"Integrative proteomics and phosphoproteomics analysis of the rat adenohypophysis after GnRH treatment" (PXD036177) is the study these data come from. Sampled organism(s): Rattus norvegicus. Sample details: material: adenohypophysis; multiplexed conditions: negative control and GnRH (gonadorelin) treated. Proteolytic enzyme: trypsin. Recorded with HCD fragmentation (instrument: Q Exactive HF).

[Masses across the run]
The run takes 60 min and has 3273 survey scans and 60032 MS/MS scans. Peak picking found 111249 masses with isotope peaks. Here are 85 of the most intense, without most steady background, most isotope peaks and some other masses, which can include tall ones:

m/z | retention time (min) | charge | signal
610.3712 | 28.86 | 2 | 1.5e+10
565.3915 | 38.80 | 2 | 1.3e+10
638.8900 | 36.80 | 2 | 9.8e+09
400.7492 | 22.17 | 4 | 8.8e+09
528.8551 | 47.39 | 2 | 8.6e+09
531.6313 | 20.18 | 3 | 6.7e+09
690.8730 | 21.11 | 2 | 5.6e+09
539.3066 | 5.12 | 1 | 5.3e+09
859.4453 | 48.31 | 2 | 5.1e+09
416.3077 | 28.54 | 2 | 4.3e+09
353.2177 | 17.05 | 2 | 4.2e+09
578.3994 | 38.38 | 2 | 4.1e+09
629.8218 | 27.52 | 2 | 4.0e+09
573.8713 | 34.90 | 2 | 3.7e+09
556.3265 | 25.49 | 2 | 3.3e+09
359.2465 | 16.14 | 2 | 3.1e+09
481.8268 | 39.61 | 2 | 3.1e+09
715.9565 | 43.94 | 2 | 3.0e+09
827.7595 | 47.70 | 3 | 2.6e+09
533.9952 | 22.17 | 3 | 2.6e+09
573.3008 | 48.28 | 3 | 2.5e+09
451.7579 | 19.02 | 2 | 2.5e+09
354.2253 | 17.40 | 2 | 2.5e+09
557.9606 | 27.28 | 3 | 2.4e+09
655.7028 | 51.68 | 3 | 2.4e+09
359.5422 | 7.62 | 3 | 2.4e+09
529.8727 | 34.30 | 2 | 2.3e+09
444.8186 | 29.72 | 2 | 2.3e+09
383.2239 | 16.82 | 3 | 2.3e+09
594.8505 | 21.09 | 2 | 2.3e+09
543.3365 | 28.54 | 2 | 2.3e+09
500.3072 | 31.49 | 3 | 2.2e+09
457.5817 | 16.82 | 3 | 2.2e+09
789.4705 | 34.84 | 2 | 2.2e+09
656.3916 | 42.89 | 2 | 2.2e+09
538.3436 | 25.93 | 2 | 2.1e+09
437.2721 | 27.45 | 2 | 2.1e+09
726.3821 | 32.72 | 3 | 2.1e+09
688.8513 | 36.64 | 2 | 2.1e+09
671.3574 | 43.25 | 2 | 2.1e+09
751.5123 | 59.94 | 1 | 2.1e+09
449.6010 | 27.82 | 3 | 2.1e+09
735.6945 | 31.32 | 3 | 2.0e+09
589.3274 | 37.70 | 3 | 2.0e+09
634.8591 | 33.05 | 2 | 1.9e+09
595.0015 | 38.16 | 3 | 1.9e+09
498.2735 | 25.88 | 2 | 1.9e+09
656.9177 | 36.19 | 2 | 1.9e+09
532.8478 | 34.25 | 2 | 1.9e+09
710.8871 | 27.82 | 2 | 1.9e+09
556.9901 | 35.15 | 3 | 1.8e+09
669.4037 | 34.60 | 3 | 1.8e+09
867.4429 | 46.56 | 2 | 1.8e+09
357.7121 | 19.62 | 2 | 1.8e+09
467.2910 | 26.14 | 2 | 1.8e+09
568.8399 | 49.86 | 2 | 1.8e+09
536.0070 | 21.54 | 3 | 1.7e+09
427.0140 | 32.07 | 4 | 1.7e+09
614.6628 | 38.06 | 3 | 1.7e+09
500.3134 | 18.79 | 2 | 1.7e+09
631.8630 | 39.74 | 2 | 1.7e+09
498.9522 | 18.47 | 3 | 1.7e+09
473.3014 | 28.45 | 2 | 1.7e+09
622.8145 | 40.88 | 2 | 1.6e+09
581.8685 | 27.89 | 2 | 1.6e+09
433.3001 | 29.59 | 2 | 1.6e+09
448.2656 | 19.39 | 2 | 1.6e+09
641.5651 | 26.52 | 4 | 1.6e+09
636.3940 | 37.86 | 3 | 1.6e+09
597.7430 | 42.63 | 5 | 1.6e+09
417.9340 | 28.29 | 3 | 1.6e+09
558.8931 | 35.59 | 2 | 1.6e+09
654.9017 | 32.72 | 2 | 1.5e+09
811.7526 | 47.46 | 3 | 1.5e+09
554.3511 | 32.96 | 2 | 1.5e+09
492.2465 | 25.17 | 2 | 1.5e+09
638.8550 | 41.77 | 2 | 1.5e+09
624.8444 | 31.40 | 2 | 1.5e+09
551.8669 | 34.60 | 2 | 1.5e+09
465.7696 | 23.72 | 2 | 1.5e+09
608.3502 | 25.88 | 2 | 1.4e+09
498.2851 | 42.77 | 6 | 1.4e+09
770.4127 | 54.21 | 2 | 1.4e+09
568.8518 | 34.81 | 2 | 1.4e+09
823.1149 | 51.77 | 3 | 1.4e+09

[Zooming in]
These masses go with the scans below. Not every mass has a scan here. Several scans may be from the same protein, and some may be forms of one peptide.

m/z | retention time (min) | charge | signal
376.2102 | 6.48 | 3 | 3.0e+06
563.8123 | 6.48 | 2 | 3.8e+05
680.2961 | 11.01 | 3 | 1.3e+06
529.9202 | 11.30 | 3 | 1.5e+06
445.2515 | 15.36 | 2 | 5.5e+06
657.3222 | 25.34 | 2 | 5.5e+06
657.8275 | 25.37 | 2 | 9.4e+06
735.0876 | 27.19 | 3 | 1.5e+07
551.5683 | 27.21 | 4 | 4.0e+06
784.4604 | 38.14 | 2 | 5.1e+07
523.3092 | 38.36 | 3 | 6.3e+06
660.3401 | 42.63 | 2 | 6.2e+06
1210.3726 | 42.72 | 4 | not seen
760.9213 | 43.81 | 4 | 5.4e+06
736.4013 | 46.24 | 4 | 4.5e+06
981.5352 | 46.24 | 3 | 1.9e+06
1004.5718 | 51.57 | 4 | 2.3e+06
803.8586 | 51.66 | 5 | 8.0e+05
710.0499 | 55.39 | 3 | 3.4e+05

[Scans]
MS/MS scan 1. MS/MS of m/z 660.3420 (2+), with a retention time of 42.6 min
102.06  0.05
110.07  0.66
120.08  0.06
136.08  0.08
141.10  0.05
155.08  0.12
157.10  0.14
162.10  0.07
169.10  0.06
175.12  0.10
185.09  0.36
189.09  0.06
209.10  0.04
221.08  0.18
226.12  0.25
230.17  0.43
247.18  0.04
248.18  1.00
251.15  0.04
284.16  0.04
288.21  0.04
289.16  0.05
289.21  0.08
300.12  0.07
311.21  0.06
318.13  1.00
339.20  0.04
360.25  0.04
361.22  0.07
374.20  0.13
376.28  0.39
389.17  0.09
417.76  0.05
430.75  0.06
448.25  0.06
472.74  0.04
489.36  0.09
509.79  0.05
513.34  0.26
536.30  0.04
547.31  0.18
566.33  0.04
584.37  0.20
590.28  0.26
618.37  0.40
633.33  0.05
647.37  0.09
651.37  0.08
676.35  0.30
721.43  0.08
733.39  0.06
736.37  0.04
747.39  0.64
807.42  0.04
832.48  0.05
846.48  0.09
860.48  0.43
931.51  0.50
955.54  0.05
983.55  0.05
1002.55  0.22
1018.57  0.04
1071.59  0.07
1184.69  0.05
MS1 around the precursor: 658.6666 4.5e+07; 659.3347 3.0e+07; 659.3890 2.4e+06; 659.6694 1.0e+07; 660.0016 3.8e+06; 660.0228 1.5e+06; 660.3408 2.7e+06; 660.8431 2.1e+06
Peptide: (tmt)-SMVEALAAPSD
Probability: 99%
From: Antigen peptide transporter 1 (Tap1, P36370)
Marked peaks:
mz,ion
102.06,E immonium
221.08,y2+
230.17,intact tag
289.21,a1+
300.12,y3-H2O+
318.13,y3+
389.17,y4+
448.25,b2+
547.31,b3+
676.35,b4+
747.39,b5+
832.48,a6+
860.48,b6+
931.51,b7+
1002.55,b8+

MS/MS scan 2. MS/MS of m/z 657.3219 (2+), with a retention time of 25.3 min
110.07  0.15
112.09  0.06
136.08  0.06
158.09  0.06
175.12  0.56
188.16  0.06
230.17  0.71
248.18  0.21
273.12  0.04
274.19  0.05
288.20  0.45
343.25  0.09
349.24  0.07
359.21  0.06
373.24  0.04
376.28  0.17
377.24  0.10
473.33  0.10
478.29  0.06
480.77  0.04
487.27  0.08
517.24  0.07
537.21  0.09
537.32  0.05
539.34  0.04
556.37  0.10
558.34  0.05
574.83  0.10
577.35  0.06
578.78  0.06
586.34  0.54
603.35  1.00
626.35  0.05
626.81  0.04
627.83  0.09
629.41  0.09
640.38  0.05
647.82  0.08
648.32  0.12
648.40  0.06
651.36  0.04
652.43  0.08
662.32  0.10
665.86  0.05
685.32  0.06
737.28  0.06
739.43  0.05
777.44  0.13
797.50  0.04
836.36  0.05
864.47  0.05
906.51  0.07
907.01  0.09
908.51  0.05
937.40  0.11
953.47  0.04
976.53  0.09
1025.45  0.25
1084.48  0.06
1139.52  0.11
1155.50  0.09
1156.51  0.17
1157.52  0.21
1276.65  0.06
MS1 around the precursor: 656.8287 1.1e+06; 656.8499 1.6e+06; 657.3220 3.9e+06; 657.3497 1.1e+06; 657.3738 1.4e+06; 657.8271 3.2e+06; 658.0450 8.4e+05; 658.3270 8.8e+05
Peptide: (tmt)-FTVAESC(cam)DR
Probability: 99%
From: Transducin-like enhancer protein 3 (Tle3, Q9JIT3)
Marked peaks:
mz,ion
112.09,R-NH3 immonium
158.09,y1-NH3+
175.12,y1+
230.17,intact tag
273.12,y2-NH3+
349.24,a1+
377.24,b1+
478.29,b2+
537.21,y4+
577.35,b3+
648.32,p-H2O++
648.40,b4+
737.28,y6+
777.44,b5+
836.36,y7+
864.47,b6+
937.40,y8+
1139.52,b8+

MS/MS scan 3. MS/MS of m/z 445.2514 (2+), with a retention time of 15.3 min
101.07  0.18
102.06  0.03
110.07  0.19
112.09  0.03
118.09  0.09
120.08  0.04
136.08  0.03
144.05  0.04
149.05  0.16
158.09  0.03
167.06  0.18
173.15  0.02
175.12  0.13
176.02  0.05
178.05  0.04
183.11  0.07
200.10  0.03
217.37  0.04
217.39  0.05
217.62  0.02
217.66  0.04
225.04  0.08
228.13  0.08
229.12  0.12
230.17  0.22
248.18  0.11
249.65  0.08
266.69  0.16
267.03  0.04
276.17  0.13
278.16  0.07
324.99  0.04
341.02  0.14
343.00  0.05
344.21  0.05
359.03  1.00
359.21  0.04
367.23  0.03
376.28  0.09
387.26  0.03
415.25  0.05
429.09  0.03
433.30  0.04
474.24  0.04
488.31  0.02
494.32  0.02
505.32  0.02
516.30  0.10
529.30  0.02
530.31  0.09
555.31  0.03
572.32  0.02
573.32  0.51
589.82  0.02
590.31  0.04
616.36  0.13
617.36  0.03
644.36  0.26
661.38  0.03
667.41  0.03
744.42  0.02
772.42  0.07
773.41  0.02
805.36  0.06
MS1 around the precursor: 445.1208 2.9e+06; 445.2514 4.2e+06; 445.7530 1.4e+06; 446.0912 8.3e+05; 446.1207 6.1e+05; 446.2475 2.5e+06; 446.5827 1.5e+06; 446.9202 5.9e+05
Peptide: (tmt)-NATGAQV
Probability: 98%
From: Flotillin-2 (Flot2, Q9Z2S9)
Marked peaks:
mz,ion
101.07,Q immonium
118.09,y1+
228.13,y2-H2O+
229.12,y2-NH3+
230.17,intact tag
344.21,b1+
387.26,a2+
415.25,b2+
488.31,a3+
516.30,b3+
555.31,b4-H2O+
573.32,b4+
616.36,a5+
644.36,b5+
744.42,a6+
772.42,b6+

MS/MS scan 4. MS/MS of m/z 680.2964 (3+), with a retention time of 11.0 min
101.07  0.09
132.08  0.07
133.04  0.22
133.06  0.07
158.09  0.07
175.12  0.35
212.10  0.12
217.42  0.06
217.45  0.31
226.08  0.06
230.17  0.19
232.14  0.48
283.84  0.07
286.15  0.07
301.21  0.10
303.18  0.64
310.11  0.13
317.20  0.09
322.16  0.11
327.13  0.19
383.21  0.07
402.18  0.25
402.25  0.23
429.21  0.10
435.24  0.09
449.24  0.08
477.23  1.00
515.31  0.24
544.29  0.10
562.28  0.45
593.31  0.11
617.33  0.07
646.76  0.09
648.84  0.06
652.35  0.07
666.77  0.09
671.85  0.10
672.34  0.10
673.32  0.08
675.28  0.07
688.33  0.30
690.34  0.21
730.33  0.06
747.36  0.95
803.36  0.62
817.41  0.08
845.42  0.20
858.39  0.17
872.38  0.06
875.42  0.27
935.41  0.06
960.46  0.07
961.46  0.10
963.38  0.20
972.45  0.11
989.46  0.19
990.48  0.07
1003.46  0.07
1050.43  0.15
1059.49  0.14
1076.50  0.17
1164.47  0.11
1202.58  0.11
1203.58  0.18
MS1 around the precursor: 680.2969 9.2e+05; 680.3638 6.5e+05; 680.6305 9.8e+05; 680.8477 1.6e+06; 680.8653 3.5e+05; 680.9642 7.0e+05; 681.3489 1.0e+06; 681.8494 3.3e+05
Peptide: (tmt)-SC(cam)PNDC(cam)SNQGQC(cam)VAGR
Probability: 99%
From: Tenascin (Tnc, A0A8I6ARC1)
Marked peaks:
mz,ion
101.07,Q immonium
133.04,C(cam) immonium
158.09,y1-NH3+
175.12,y1+
212.10,int. PN
230.17,intact tag
232.14,y2+
286.15,y3-NH3+
303.18,y3+
317.20,b1+
327.13,int. PND
402.25,y4+
449.24,a2+
477.23,b2+
562.28,y5+
688.33,b4+
690.34,y6+
730.33,y7-NH3+
747.36,y7+
803.36,b5+
858.39,y8-NH3+
875.42,y8+
963.38,b6+
989.46,y9+
1050.43,b7+
1076.50,y10+
1164.47,b8+

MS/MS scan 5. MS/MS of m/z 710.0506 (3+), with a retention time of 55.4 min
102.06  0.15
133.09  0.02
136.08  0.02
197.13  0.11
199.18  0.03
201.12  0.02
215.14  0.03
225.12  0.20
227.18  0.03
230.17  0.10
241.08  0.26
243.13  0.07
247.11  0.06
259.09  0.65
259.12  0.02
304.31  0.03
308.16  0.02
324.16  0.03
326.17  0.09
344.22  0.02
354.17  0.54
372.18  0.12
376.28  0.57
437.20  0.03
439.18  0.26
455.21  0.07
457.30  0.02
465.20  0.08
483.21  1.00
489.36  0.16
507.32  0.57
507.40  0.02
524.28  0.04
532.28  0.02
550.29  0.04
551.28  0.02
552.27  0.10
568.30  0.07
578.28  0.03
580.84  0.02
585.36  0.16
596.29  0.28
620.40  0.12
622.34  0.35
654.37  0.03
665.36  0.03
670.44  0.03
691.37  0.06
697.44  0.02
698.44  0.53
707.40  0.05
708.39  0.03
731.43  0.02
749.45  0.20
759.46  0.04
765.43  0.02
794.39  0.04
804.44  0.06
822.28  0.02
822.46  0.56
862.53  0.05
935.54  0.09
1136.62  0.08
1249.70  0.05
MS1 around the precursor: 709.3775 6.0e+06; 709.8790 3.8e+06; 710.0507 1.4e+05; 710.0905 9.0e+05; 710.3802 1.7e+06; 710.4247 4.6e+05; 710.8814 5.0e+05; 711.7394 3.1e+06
Peptide: unassigned

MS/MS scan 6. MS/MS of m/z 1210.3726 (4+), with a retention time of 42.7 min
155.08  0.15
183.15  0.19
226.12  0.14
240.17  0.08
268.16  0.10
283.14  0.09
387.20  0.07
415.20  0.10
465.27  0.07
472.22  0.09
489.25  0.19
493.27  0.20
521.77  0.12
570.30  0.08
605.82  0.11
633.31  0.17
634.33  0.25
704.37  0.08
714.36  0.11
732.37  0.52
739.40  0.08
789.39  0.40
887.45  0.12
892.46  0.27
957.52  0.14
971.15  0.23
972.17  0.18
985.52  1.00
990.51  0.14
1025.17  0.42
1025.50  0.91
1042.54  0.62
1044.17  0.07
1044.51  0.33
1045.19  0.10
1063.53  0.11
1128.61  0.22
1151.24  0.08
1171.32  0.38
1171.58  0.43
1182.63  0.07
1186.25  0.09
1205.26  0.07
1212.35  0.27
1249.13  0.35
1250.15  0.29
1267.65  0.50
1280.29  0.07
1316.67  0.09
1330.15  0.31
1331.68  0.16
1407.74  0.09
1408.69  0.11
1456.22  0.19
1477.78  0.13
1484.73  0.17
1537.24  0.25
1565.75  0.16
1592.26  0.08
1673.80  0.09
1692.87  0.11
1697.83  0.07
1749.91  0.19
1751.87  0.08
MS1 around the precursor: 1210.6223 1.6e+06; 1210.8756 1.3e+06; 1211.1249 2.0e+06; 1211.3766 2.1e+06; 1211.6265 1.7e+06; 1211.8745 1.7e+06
Peptide: unidentified

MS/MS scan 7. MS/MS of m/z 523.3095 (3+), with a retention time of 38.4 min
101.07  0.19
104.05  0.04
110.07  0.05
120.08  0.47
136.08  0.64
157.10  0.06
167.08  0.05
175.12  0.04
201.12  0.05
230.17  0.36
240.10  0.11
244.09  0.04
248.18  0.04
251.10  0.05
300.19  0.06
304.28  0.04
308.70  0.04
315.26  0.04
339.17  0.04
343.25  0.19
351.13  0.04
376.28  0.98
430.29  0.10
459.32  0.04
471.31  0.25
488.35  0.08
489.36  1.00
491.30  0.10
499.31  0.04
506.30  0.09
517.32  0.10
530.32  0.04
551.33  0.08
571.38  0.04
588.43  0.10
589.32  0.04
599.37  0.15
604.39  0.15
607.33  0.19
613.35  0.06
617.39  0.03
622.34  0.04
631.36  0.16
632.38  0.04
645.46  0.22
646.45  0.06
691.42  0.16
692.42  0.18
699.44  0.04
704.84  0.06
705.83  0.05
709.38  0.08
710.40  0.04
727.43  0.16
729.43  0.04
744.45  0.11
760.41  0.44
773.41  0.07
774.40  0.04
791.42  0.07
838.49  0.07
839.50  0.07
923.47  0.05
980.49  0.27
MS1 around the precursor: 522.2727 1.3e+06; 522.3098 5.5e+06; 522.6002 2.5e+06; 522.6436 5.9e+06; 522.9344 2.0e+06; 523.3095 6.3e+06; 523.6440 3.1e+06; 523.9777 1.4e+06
Peptide: (tmt)-SLSQN(deam)YGVLK(tmt)
Probability: 90%
Close rivals: (tmt)-SLSQ(deam)NYGVLK(tmt) - 5%
The peaks do not settle the modification site.
From: Peroxiredoxin-2 (rCG_51106, A6IY45)
Marked peaks (best match):
mz,ion
101.07,Q immonium
136.08,Y immonium
157.10,int. GV
201.12,int. LS
230.17,intact tag
244.09,int. QN(deam)
376.28,y1+
430.29,b2+
489.36,y2+
499.31,b3-H2O+
517.32,b3+
588.43,y3+
645.46,y4+
760.41,b5+
923.47,b6+
980.49,b7+

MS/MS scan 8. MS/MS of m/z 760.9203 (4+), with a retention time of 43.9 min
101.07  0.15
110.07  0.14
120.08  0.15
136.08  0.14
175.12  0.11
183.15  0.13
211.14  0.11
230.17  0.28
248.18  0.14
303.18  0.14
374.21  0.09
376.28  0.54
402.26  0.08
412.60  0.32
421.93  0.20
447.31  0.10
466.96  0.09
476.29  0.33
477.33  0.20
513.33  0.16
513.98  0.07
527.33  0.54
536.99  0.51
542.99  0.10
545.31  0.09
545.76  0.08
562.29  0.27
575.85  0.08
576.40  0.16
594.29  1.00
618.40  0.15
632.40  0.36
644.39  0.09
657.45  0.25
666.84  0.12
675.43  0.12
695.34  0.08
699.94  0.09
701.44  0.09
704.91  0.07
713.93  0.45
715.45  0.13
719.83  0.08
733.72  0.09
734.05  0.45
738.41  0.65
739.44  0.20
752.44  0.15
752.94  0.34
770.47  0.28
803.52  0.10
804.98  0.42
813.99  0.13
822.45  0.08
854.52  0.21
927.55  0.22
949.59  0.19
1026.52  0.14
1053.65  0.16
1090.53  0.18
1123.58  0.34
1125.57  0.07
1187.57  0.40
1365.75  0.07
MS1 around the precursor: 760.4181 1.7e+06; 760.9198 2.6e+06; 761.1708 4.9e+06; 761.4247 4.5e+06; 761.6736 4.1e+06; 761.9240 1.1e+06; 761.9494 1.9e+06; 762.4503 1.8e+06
Peptide: (tmt)-K(tmt)TDLHPIYISVQPPSM(ox)DVLEQR
Probability: 99%
From: Guanylate kinase (Guk1, A6HEY0)
Marked peaks:
mz,ion
101.07,Q immonium
110.07,H immonium
136.08,Y immonium
175.12,y1+
183.15,int. PI-CO
211.14,int. PI
230.17,intact tag
303.18,y2+
374.21,int. PIY
402.26,b3++
421.93,b7+++
476.29,b8+++
513.98,b9+++
527.33,b5++
542.99,b10+++
545.31,y4+
545.76,y9++
562.29,y10-CH4SO++
575.85,b6++
594.29,y10++
632.40,b7++
713.93,b8++
770.47,b9++
804.98,b10-H2O++
813.99,b10++
854.52,b11-H2O++
927.55,b12++
1026.52,y9-CH4SO+
1053.65,b5+
1090.53,y9+
1123.58,y10-CH4SO+
1187.57,y10+

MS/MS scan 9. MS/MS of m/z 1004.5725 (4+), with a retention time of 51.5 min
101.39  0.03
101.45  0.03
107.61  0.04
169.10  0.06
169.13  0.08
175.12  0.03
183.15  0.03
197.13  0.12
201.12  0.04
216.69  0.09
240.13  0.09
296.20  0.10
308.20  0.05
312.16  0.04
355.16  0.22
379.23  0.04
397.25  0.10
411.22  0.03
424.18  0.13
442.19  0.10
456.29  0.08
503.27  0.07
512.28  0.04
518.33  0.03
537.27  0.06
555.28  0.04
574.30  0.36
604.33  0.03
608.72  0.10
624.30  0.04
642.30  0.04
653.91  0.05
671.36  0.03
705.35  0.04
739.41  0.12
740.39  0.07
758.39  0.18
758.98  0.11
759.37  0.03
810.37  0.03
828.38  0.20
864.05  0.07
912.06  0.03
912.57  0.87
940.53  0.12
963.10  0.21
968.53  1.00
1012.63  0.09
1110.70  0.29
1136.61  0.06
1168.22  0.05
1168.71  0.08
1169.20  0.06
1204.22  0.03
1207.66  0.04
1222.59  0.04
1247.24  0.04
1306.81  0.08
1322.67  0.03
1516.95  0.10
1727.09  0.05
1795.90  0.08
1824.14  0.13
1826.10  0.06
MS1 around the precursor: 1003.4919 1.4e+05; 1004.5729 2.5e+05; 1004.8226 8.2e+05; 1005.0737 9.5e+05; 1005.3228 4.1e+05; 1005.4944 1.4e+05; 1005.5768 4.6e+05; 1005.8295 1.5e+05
Peptide: (tmt)-DSAAPSPIPAADSLSADPVVTPPLPLPLK(tmt)PGEPALR
Probability: 99%
From: peptidylprolyl isomerase (Fkbp15, A0A8I5ZXY2)
Marked peaks:
mz,ion
169.10,int. AP
169.13,int. PV-CO
175.12,y1+
197.13,int. PV
201.12,int. SL
240.13,int. AAP
296.20,int. PVV
308.20,int. PIP
312.16,int. DPV
355.16,int. PAAD
379.23,int. PIPA
397.25,int. PVVT
411.22,int. DPVV
442.19,int. PAADS
456.29,y4+
503.27,b3+
518.33,int. PPLPL
555.28,int. PAADSL
574.30,b4+
608.72,y15+++
653.91,y10++
671.36,b5+
739.41,y7+
740.39,b6-H2O+
758.39,b6+
758.98,y12++
864.05,y14++
912.57,y15++
940.53,a8+
963.10,y16++
968.53,b8+
1012.63,y17++
1110.70,y19++
1136.61,b10+
1207.66,b11+
1247.24,y22++
1306.81,y10+
1322.67,b12+
1516.95,y12+
1727.09,y14+
1795.90,b17+
1824.14,y15+

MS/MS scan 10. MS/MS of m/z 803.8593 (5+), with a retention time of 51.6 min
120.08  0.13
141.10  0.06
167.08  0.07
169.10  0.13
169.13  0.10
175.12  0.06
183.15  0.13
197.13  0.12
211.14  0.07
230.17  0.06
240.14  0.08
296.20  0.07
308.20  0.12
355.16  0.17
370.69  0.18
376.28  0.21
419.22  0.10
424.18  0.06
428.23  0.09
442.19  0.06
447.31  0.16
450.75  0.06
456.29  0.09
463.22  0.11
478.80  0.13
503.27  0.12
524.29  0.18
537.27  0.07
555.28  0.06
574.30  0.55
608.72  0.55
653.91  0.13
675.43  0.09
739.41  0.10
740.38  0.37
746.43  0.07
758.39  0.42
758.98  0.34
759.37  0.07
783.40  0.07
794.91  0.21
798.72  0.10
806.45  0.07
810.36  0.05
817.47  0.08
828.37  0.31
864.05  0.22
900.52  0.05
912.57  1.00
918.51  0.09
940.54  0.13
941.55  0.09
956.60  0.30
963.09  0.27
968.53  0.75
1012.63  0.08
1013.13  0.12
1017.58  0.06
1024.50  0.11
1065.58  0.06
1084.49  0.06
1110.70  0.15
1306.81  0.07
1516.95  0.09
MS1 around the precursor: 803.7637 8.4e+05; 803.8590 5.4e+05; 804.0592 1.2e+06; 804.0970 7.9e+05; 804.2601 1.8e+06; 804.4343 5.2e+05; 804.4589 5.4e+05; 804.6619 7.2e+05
Same neutral mass as scan 9, in a different charge state and at about the same time. Recurring here: scan 9's y12+, y12++, y14++, y15++, y15+++, y16++, y17++ and y19++.
Peptide: (tmt)-DSAAPSPIPAADSLSADPVVTPPLPLPLK(tmt)PGEPALR
Probability: 90%
From: peptidylprolyl isomerase (Fkbp15, A0A8I5ZXY2)
Marked peaks:
mz,ion
141.10,int. AP-CO
169.10,int. AP
169.13,int. PV-CO
175.12,y1+
183.15,int. PI-CO
197.13,int. PV
211.14,int. PI
230.17,intact tag
240.14,int. AAP
296.20,int. PVV
308.20,int. PIP
355.16,int. PAAD
442.19,int. PAADS
456.29,y4+
503.27,b3+
555.28,int. PAADSL
574.30,b4+
608.72,y15+++
653.91,y10++
675.43,y17+++
739.41,y7+
740.38,b6-H2O+
758.39,b6+
758.98,y12++
864.05,y14++
912.57,y15++
940.54,a8+
963.09,y16++
968.53,b8+
1012.63,y17++
1013.13,y17++ isotope
1065.58,b9+
1110.70,y19++
1306.81,y10+
1516.95,y12+

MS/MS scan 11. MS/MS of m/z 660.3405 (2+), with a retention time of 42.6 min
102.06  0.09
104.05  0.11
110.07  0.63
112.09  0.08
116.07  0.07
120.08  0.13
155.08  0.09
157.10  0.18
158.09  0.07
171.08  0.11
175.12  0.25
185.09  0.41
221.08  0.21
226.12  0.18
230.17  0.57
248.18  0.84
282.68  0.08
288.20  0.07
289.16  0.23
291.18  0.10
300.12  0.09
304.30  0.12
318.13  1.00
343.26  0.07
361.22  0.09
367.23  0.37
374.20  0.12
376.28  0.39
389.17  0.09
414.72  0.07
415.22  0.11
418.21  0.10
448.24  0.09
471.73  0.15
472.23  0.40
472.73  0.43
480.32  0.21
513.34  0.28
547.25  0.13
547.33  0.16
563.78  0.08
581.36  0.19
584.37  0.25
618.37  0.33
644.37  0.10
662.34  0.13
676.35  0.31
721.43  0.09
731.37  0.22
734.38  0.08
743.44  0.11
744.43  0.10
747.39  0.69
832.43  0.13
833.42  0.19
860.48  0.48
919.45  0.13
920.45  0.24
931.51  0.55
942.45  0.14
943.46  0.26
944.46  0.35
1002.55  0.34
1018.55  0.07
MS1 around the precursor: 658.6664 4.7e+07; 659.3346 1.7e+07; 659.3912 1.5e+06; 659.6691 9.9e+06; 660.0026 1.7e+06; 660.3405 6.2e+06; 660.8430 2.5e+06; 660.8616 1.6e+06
The same precursor as scan 1 and at about the same time. The peaks in common include that scan's b4+, b5+, b6+, b7+, b8+, y2+, y3+ and y4+.
Peptide: (tmt)-SMVEALAAPSD
Probability: 99%
From: Antigen peptide transporter 1 (Tap1, P36370)
Marked peaks:
mz,ion
102.06,E immonium
104.05,M immonium
221.08,y2+
230.17,intact tag
300.12,y3-H2O+
318.13,y3+
389.17,y4+
448.24,b2+
676.35,b4+
747.39,b5+
860.48,b6+
931.51,b7+
1002.55,b8+

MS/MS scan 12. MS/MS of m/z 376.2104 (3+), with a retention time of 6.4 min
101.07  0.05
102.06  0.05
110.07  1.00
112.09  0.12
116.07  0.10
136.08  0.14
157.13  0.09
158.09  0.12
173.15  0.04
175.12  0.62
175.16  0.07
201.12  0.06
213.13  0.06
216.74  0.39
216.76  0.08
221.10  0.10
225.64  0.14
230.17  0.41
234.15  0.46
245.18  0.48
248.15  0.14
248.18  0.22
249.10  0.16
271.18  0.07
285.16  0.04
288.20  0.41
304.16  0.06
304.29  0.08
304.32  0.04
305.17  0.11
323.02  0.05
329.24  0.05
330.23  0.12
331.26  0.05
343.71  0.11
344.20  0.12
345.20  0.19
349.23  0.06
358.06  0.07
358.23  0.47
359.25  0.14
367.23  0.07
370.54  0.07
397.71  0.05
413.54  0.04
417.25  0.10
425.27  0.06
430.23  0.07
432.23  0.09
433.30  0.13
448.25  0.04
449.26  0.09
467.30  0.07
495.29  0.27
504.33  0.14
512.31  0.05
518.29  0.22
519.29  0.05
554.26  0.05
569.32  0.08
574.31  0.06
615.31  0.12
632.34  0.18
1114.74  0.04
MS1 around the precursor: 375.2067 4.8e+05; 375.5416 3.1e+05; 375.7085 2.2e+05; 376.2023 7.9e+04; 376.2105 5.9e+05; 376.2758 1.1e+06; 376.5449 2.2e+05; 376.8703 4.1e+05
Peptide: (tmt)-QHNTEIR
Probability: 99%
From: peptidylprolyl isomerase (Fkbp15, A0A8I5ZXY2)
Marked peaks:
mz,ion
101.07,Q immonium
102.06,E immonium
110.07,H immonium
112.09,R-NH3 immonium
158.09,y1-NH3+
175.12,y1+
230.17,intact tag
248.15,b2++
271.18,y2-NH3+
288.20,y2+
305.17,b3++
330.23,a1+
358.23,b1+
370.54,p-NH3+++
417.25,y3+
467.30,a2+
495.29,b2+
518.29,y4+
615.31,y5-NH3+
632.34,y5+

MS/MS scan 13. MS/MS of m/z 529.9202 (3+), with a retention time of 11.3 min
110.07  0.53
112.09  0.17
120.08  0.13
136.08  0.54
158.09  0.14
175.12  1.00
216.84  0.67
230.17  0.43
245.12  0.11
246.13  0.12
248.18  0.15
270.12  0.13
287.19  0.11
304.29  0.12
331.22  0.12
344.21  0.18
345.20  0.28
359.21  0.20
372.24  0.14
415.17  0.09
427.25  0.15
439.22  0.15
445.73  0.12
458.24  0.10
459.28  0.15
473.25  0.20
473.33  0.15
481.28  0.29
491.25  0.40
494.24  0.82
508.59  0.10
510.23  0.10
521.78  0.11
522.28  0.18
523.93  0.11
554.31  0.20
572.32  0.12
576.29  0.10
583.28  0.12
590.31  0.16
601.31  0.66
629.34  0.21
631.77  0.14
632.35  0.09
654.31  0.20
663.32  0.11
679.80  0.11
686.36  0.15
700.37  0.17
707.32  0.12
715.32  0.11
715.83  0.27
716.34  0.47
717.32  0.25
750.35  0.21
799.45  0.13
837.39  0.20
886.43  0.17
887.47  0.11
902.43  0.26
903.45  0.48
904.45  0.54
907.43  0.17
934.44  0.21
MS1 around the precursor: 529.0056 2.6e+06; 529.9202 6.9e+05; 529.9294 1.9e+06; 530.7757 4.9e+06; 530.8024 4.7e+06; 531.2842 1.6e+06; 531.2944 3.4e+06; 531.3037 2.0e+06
Peptide: (tmt)-NM(ox)YPSSSHYTR
Probability: 99%
From: Protein SGT1 homolog (Sugt1, B0BN85)
Marked peaks:
mz,ion
110.07,H immonium
112.09,R-NH3 immonium
136.08,Y immonium
158.09,y1-NH3+
175.12,y1+
230.17,intact tag
344.21,b1+
427.25,b2-CH4SO+
439.22,y3+
491.25,b2+
508.59,p-CH4SO+++
576.29,y4+
590.31,b3-CH4SO+
654.31,b3+
663.32,y5+
707.32,b10++
750.35,y6+
837.39,y7+
934.44,y8+

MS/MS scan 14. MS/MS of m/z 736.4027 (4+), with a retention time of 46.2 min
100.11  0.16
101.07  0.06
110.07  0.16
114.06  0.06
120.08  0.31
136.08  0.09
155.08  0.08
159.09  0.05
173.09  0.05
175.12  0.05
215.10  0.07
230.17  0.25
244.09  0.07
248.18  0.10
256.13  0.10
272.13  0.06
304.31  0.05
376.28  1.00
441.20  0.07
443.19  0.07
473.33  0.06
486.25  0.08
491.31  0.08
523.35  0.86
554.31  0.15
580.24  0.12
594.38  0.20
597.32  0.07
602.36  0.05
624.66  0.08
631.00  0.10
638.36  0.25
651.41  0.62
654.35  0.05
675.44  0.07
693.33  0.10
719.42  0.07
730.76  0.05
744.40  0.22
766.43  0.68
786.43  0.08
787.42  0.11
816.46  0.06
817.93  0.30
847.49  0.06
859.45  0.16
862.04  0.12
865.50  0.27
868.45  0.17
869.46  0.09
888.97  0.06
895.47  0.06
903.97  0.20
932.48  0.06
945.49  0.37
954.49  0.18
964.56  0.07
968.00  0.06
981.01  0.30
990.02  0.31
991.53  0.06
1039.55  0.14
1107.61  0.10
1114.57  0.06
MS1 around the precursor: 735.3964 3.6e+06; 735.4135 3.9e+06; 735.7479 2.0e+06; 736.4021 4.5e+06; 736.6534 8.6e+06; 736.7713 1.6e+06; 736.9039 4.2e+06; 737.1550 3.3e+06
Peptide: (ac)-ASGNAHIGK(tmt)PAPDFTATAVVDGAFK(tmt)
Probability: 99%
From: Peroxiredoxin-2 (rCG_51106, A6IY45)
Marked peaks:
mz,ion
110.07,H immonium
114.06,b1+
120.08,F immonium
173.09,a2+
215.10,int. VD
230.17,intact tag
244.09,int. DGA
272.13,int. VDG
376.28,y1+
443.19,b5+
523.35,y2+
554.31,b9++
580.24,b6+
594.38,y3+
638.36,b11++
651.41,y4+
693.33,b7+
744.40,b13++
766.43,y5+
817.93,b14++
847.49,y6-H2O+
859.45,b15-H2O++
865.50,y6+
868.45,b15++
903.97,b16++
945.49,b17-H2O++
954.49,b17++
964.56,y7+
981.01,b18-H2O++
990.02,b18++
1039.55,b19++
1107.61,b9+

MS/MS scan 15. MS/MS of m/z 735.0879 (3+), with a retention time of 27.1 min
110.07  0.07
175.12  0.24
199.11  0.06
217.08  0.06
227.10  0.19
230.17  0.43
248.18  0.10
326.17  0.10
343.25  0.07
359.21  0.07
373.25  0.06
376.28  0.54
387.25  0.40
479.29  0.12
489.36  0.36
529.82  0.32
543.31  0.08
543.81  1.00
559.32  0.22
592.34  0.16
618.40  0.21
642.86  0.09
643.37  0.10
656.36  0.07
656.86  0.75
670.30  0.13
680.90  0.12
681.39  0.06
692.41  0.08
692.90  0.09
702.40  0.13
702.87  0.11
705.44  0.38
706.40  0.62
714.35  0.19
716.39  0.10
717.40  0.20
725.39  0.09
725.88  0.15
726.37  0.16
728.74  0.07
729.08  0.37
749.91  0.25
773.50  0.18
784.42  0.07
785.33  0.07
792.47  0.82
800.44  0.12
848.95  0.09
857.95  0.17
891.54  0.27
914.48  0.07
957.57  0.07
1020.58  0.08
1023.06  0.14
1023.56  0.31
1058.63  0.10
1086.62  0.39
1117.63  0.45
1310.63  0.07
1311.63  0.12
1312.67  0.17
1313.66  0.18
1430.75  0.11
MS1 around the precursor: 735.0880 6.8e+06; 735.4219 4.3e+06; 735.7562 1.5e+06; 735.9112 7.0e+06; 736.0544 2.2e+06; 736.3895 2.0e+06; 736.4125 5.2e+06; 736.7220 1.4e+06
Peptide: (tmt)-K(tmt)GEPSEPEVSSEIK(tmt)
Probability: 99%
From: peptidylprolyl isomerase (Fkbp15, A0A8I5ZXY2)
Marked peaks:
mz,ion
199.11,int. EP-CO
217.08,int. SE
227.10,int. EP
230.17,intact tag
326.17,int. PEV
376.28,y1+
387.25,b3++
479.29,b5++
489.36,y2+
543.81,b6++
559.32,y8++
592.34,b7++
618.40,y3+
656.86,b8++
705.44,y4+
706.40,b9++
729.08,p-H2O+++
749.91,b10++
773.50,b3+
784.42,b11-H2O++
792.47,y5+
848.95,b12-H2O++
857.95,b12++
891.54,y6+
914.48,b13++
957.57,b5+
1020.58,y7+
1058.63,a6+
1086.62,b6+
1117.63,y8+
1430.75,y11+

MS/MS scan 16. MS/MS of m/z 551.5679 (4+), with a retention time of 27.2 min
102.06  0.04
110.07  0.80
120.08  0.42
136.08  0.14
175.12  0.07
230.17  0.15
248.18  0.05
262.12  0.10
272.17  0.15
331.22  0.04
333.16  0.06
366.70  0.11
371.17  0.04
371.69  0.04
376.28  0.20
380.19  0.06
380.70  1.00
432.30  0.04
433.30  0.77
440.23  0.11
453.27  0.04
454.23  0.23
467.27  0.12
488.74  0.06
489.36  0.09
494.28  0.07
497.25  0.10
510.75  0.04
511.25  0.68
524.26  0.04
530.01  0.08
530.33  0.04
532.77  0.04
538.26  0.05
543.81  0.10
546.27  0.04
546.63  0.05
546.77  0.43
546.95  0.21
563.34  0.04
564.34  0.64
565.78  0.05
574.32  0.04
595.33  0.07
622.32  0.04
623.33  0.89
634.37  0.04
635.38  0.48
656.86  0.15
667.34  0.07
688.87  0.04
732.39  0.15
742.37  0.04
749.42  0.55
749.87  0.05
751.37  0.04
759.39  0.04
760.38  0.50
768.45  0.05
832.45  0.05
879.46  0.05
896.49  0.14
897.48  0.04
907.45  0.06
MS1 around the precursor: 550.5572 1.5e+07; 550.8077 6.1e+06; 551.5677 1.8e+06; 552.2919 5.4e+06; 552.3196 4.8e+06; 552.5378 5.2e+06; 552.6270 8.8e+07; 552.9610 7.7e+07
Same neutral mass as scan 15, in a different charge state and at about the same time. Shared peaks include scan 15's b6++, b8++, y1+ and y2+.
Peptide: (tmt)-K(tmt)GEPSEPEVSSEIK(tmt)
Probability: 90%
From: peptidylprolyl isomerase (Fkbp15, A0A8I5ZXY2)
Marked peaks:
mz,ion
102.06,E immonium
230.17,intact tag
376.28,y1+
489.36,y2+
543.81,b6++
656.86,b8++

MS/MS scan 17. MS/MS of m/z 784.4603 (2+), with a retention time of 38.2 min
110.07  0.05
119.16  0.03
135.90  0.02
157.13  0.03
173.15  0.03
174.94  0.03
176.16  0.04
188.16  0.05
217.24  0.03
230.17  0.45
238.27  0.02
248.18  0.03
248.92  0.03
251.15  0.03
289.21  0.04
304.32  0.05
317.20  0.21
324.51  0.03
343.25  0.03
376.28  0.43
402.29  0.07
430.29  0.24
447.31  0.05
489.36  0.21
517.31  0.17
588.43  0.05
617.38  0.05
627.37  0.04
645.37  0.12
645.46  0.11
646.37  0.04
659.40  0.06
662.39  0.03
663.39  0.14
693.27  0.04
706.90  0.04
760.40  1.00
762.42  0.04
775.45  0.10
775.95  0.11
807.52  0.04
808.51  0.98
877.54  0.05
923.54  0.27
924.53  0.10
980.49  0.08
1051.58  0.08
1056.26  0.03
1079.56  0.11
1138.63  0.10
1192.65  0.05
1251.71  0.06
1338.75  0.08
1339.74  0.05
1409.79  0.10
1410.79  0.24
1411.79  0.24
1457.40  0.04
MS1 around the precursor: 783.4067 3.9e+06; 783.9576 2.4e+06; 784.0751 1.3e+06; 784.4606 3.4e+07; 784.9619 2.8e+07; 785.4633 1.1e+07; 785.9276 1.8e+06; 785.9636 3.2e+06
Same neutral mass as scan 7, at another charge and at about the same time. Shared peaks include scan 7's b2+, b3+, b5+, b7+, y1+, y2+ and y3+.
Peptide: (tmt)-SLSQN(deam)YGVLK(tmt)
Probability: 99%
From: Peroxiredoxin-2 (rCG_51106, A6IY45)
Marked peaks:
mz,ion
230.17,intact tag
289.21,a1+
317.20,b1+
376.28,y1+
402.29,a2+
430.29,b2+
489.36,y2+
517.31,b3+
588.43,y3+
617.38,a4+
627.37,b4-H2O+
645.37,b4+
760.40,b5+
775.45,p-H2O++
775.95,p-NH3++
808.51,y5+
923.54,y6+
980.49,b7+
1079.56,b8+
1138.63,y8+
1192.65,b9+
1251.71,y9+

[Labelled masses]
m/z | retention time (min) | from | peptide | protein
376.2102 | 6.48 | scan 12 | (tmt)-QHNTEIR | Fkbp15
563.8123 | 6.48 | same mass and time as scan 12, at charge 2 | (tmt)-QHNTEIR | Fkbp15
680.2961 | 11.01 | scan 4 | (tmt)-SC(cam)PNDC(cam)SNQGQC(cam)VAGR | Tnc
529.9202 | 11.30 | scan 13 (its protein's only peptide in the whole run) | (tmt)-NM(ox)YPSSSHYTR | Sugt1 (rests on one peptide)
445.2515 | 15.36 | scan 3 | (tmt)-NATGAQV | Flot2
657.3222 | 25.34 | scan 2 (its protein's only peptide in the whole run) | (tmt)-FTVAESC(cam)DR | Tle3 (rests on one peptide)
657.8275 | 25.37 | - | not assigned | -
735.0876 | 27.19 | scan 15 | (tmt)-K(tmt)GEPSEPEVSSEIK(tmt) | Fkbp15
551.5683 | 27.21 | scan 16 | (tmt)-K(tmt)GEPSEPEVSSEIK(tmt) | Fkbp15
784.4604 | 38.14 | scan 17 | (tmt)-SLSQN(deam)YGVLK(tmt) | Peroxiredoxin-2 (A6IY45)
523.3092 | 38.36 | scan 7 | (tmt)-SLSQN(deam)YGVLK(tmt) (site uncertain) | Peroxiredoxin-2 (A6IY45)
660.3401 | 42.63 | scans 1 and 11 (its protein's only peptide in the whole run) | (tmt)-SMVEALAAPSD | Tap1 (rests on one peptide)
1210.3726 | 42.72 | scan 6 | not assigned | -
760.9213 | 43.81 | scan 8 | (tmt)-K(tmt)TDLHPIYISVQPPSM(ox)DVLEQR | Guk1
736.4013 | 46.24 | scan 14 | (ac)-ASGNAHIGK(tmt)PAPDFTATAVVDGAFK(tmt) | Peroxiredoxin-2 (A6IY45)
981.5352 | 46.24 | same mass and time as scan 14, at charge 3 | (ac)-ASGNAHIGK(tmt)PAPDFTATAVVDGAFK(tmt) | Peroxiredoxin-2 (A6IY45)
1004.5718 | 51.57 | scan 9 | (tmt)-DSAAPSPIPAADSLSADPVVTPPLPLPLK(tmt)PGEPALR | Fkbp15
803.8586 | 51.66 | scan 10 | (tmt)-DSAAPSPIPAADSLSADPVVTPPLPLPLK(tmt)PGEPALR | Fkbp15
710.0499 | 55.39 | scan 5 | not assigned | -

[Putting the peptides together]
- Scans 7, 14 and 17: 2 peptides of Peroxiredoxin-2 (rCG_51106, A6IY45). These scans cover residues 2-26 and 110-119 of its 181 residues.
- Scans 9, 10, 12, 15 and 16: 3 peptides of peptidylprolyl isomerase (Fkbp15, A0A8I5ZXY2). These scans cover residues 281-316, 486-492 and 977-990 of its 1187 residues.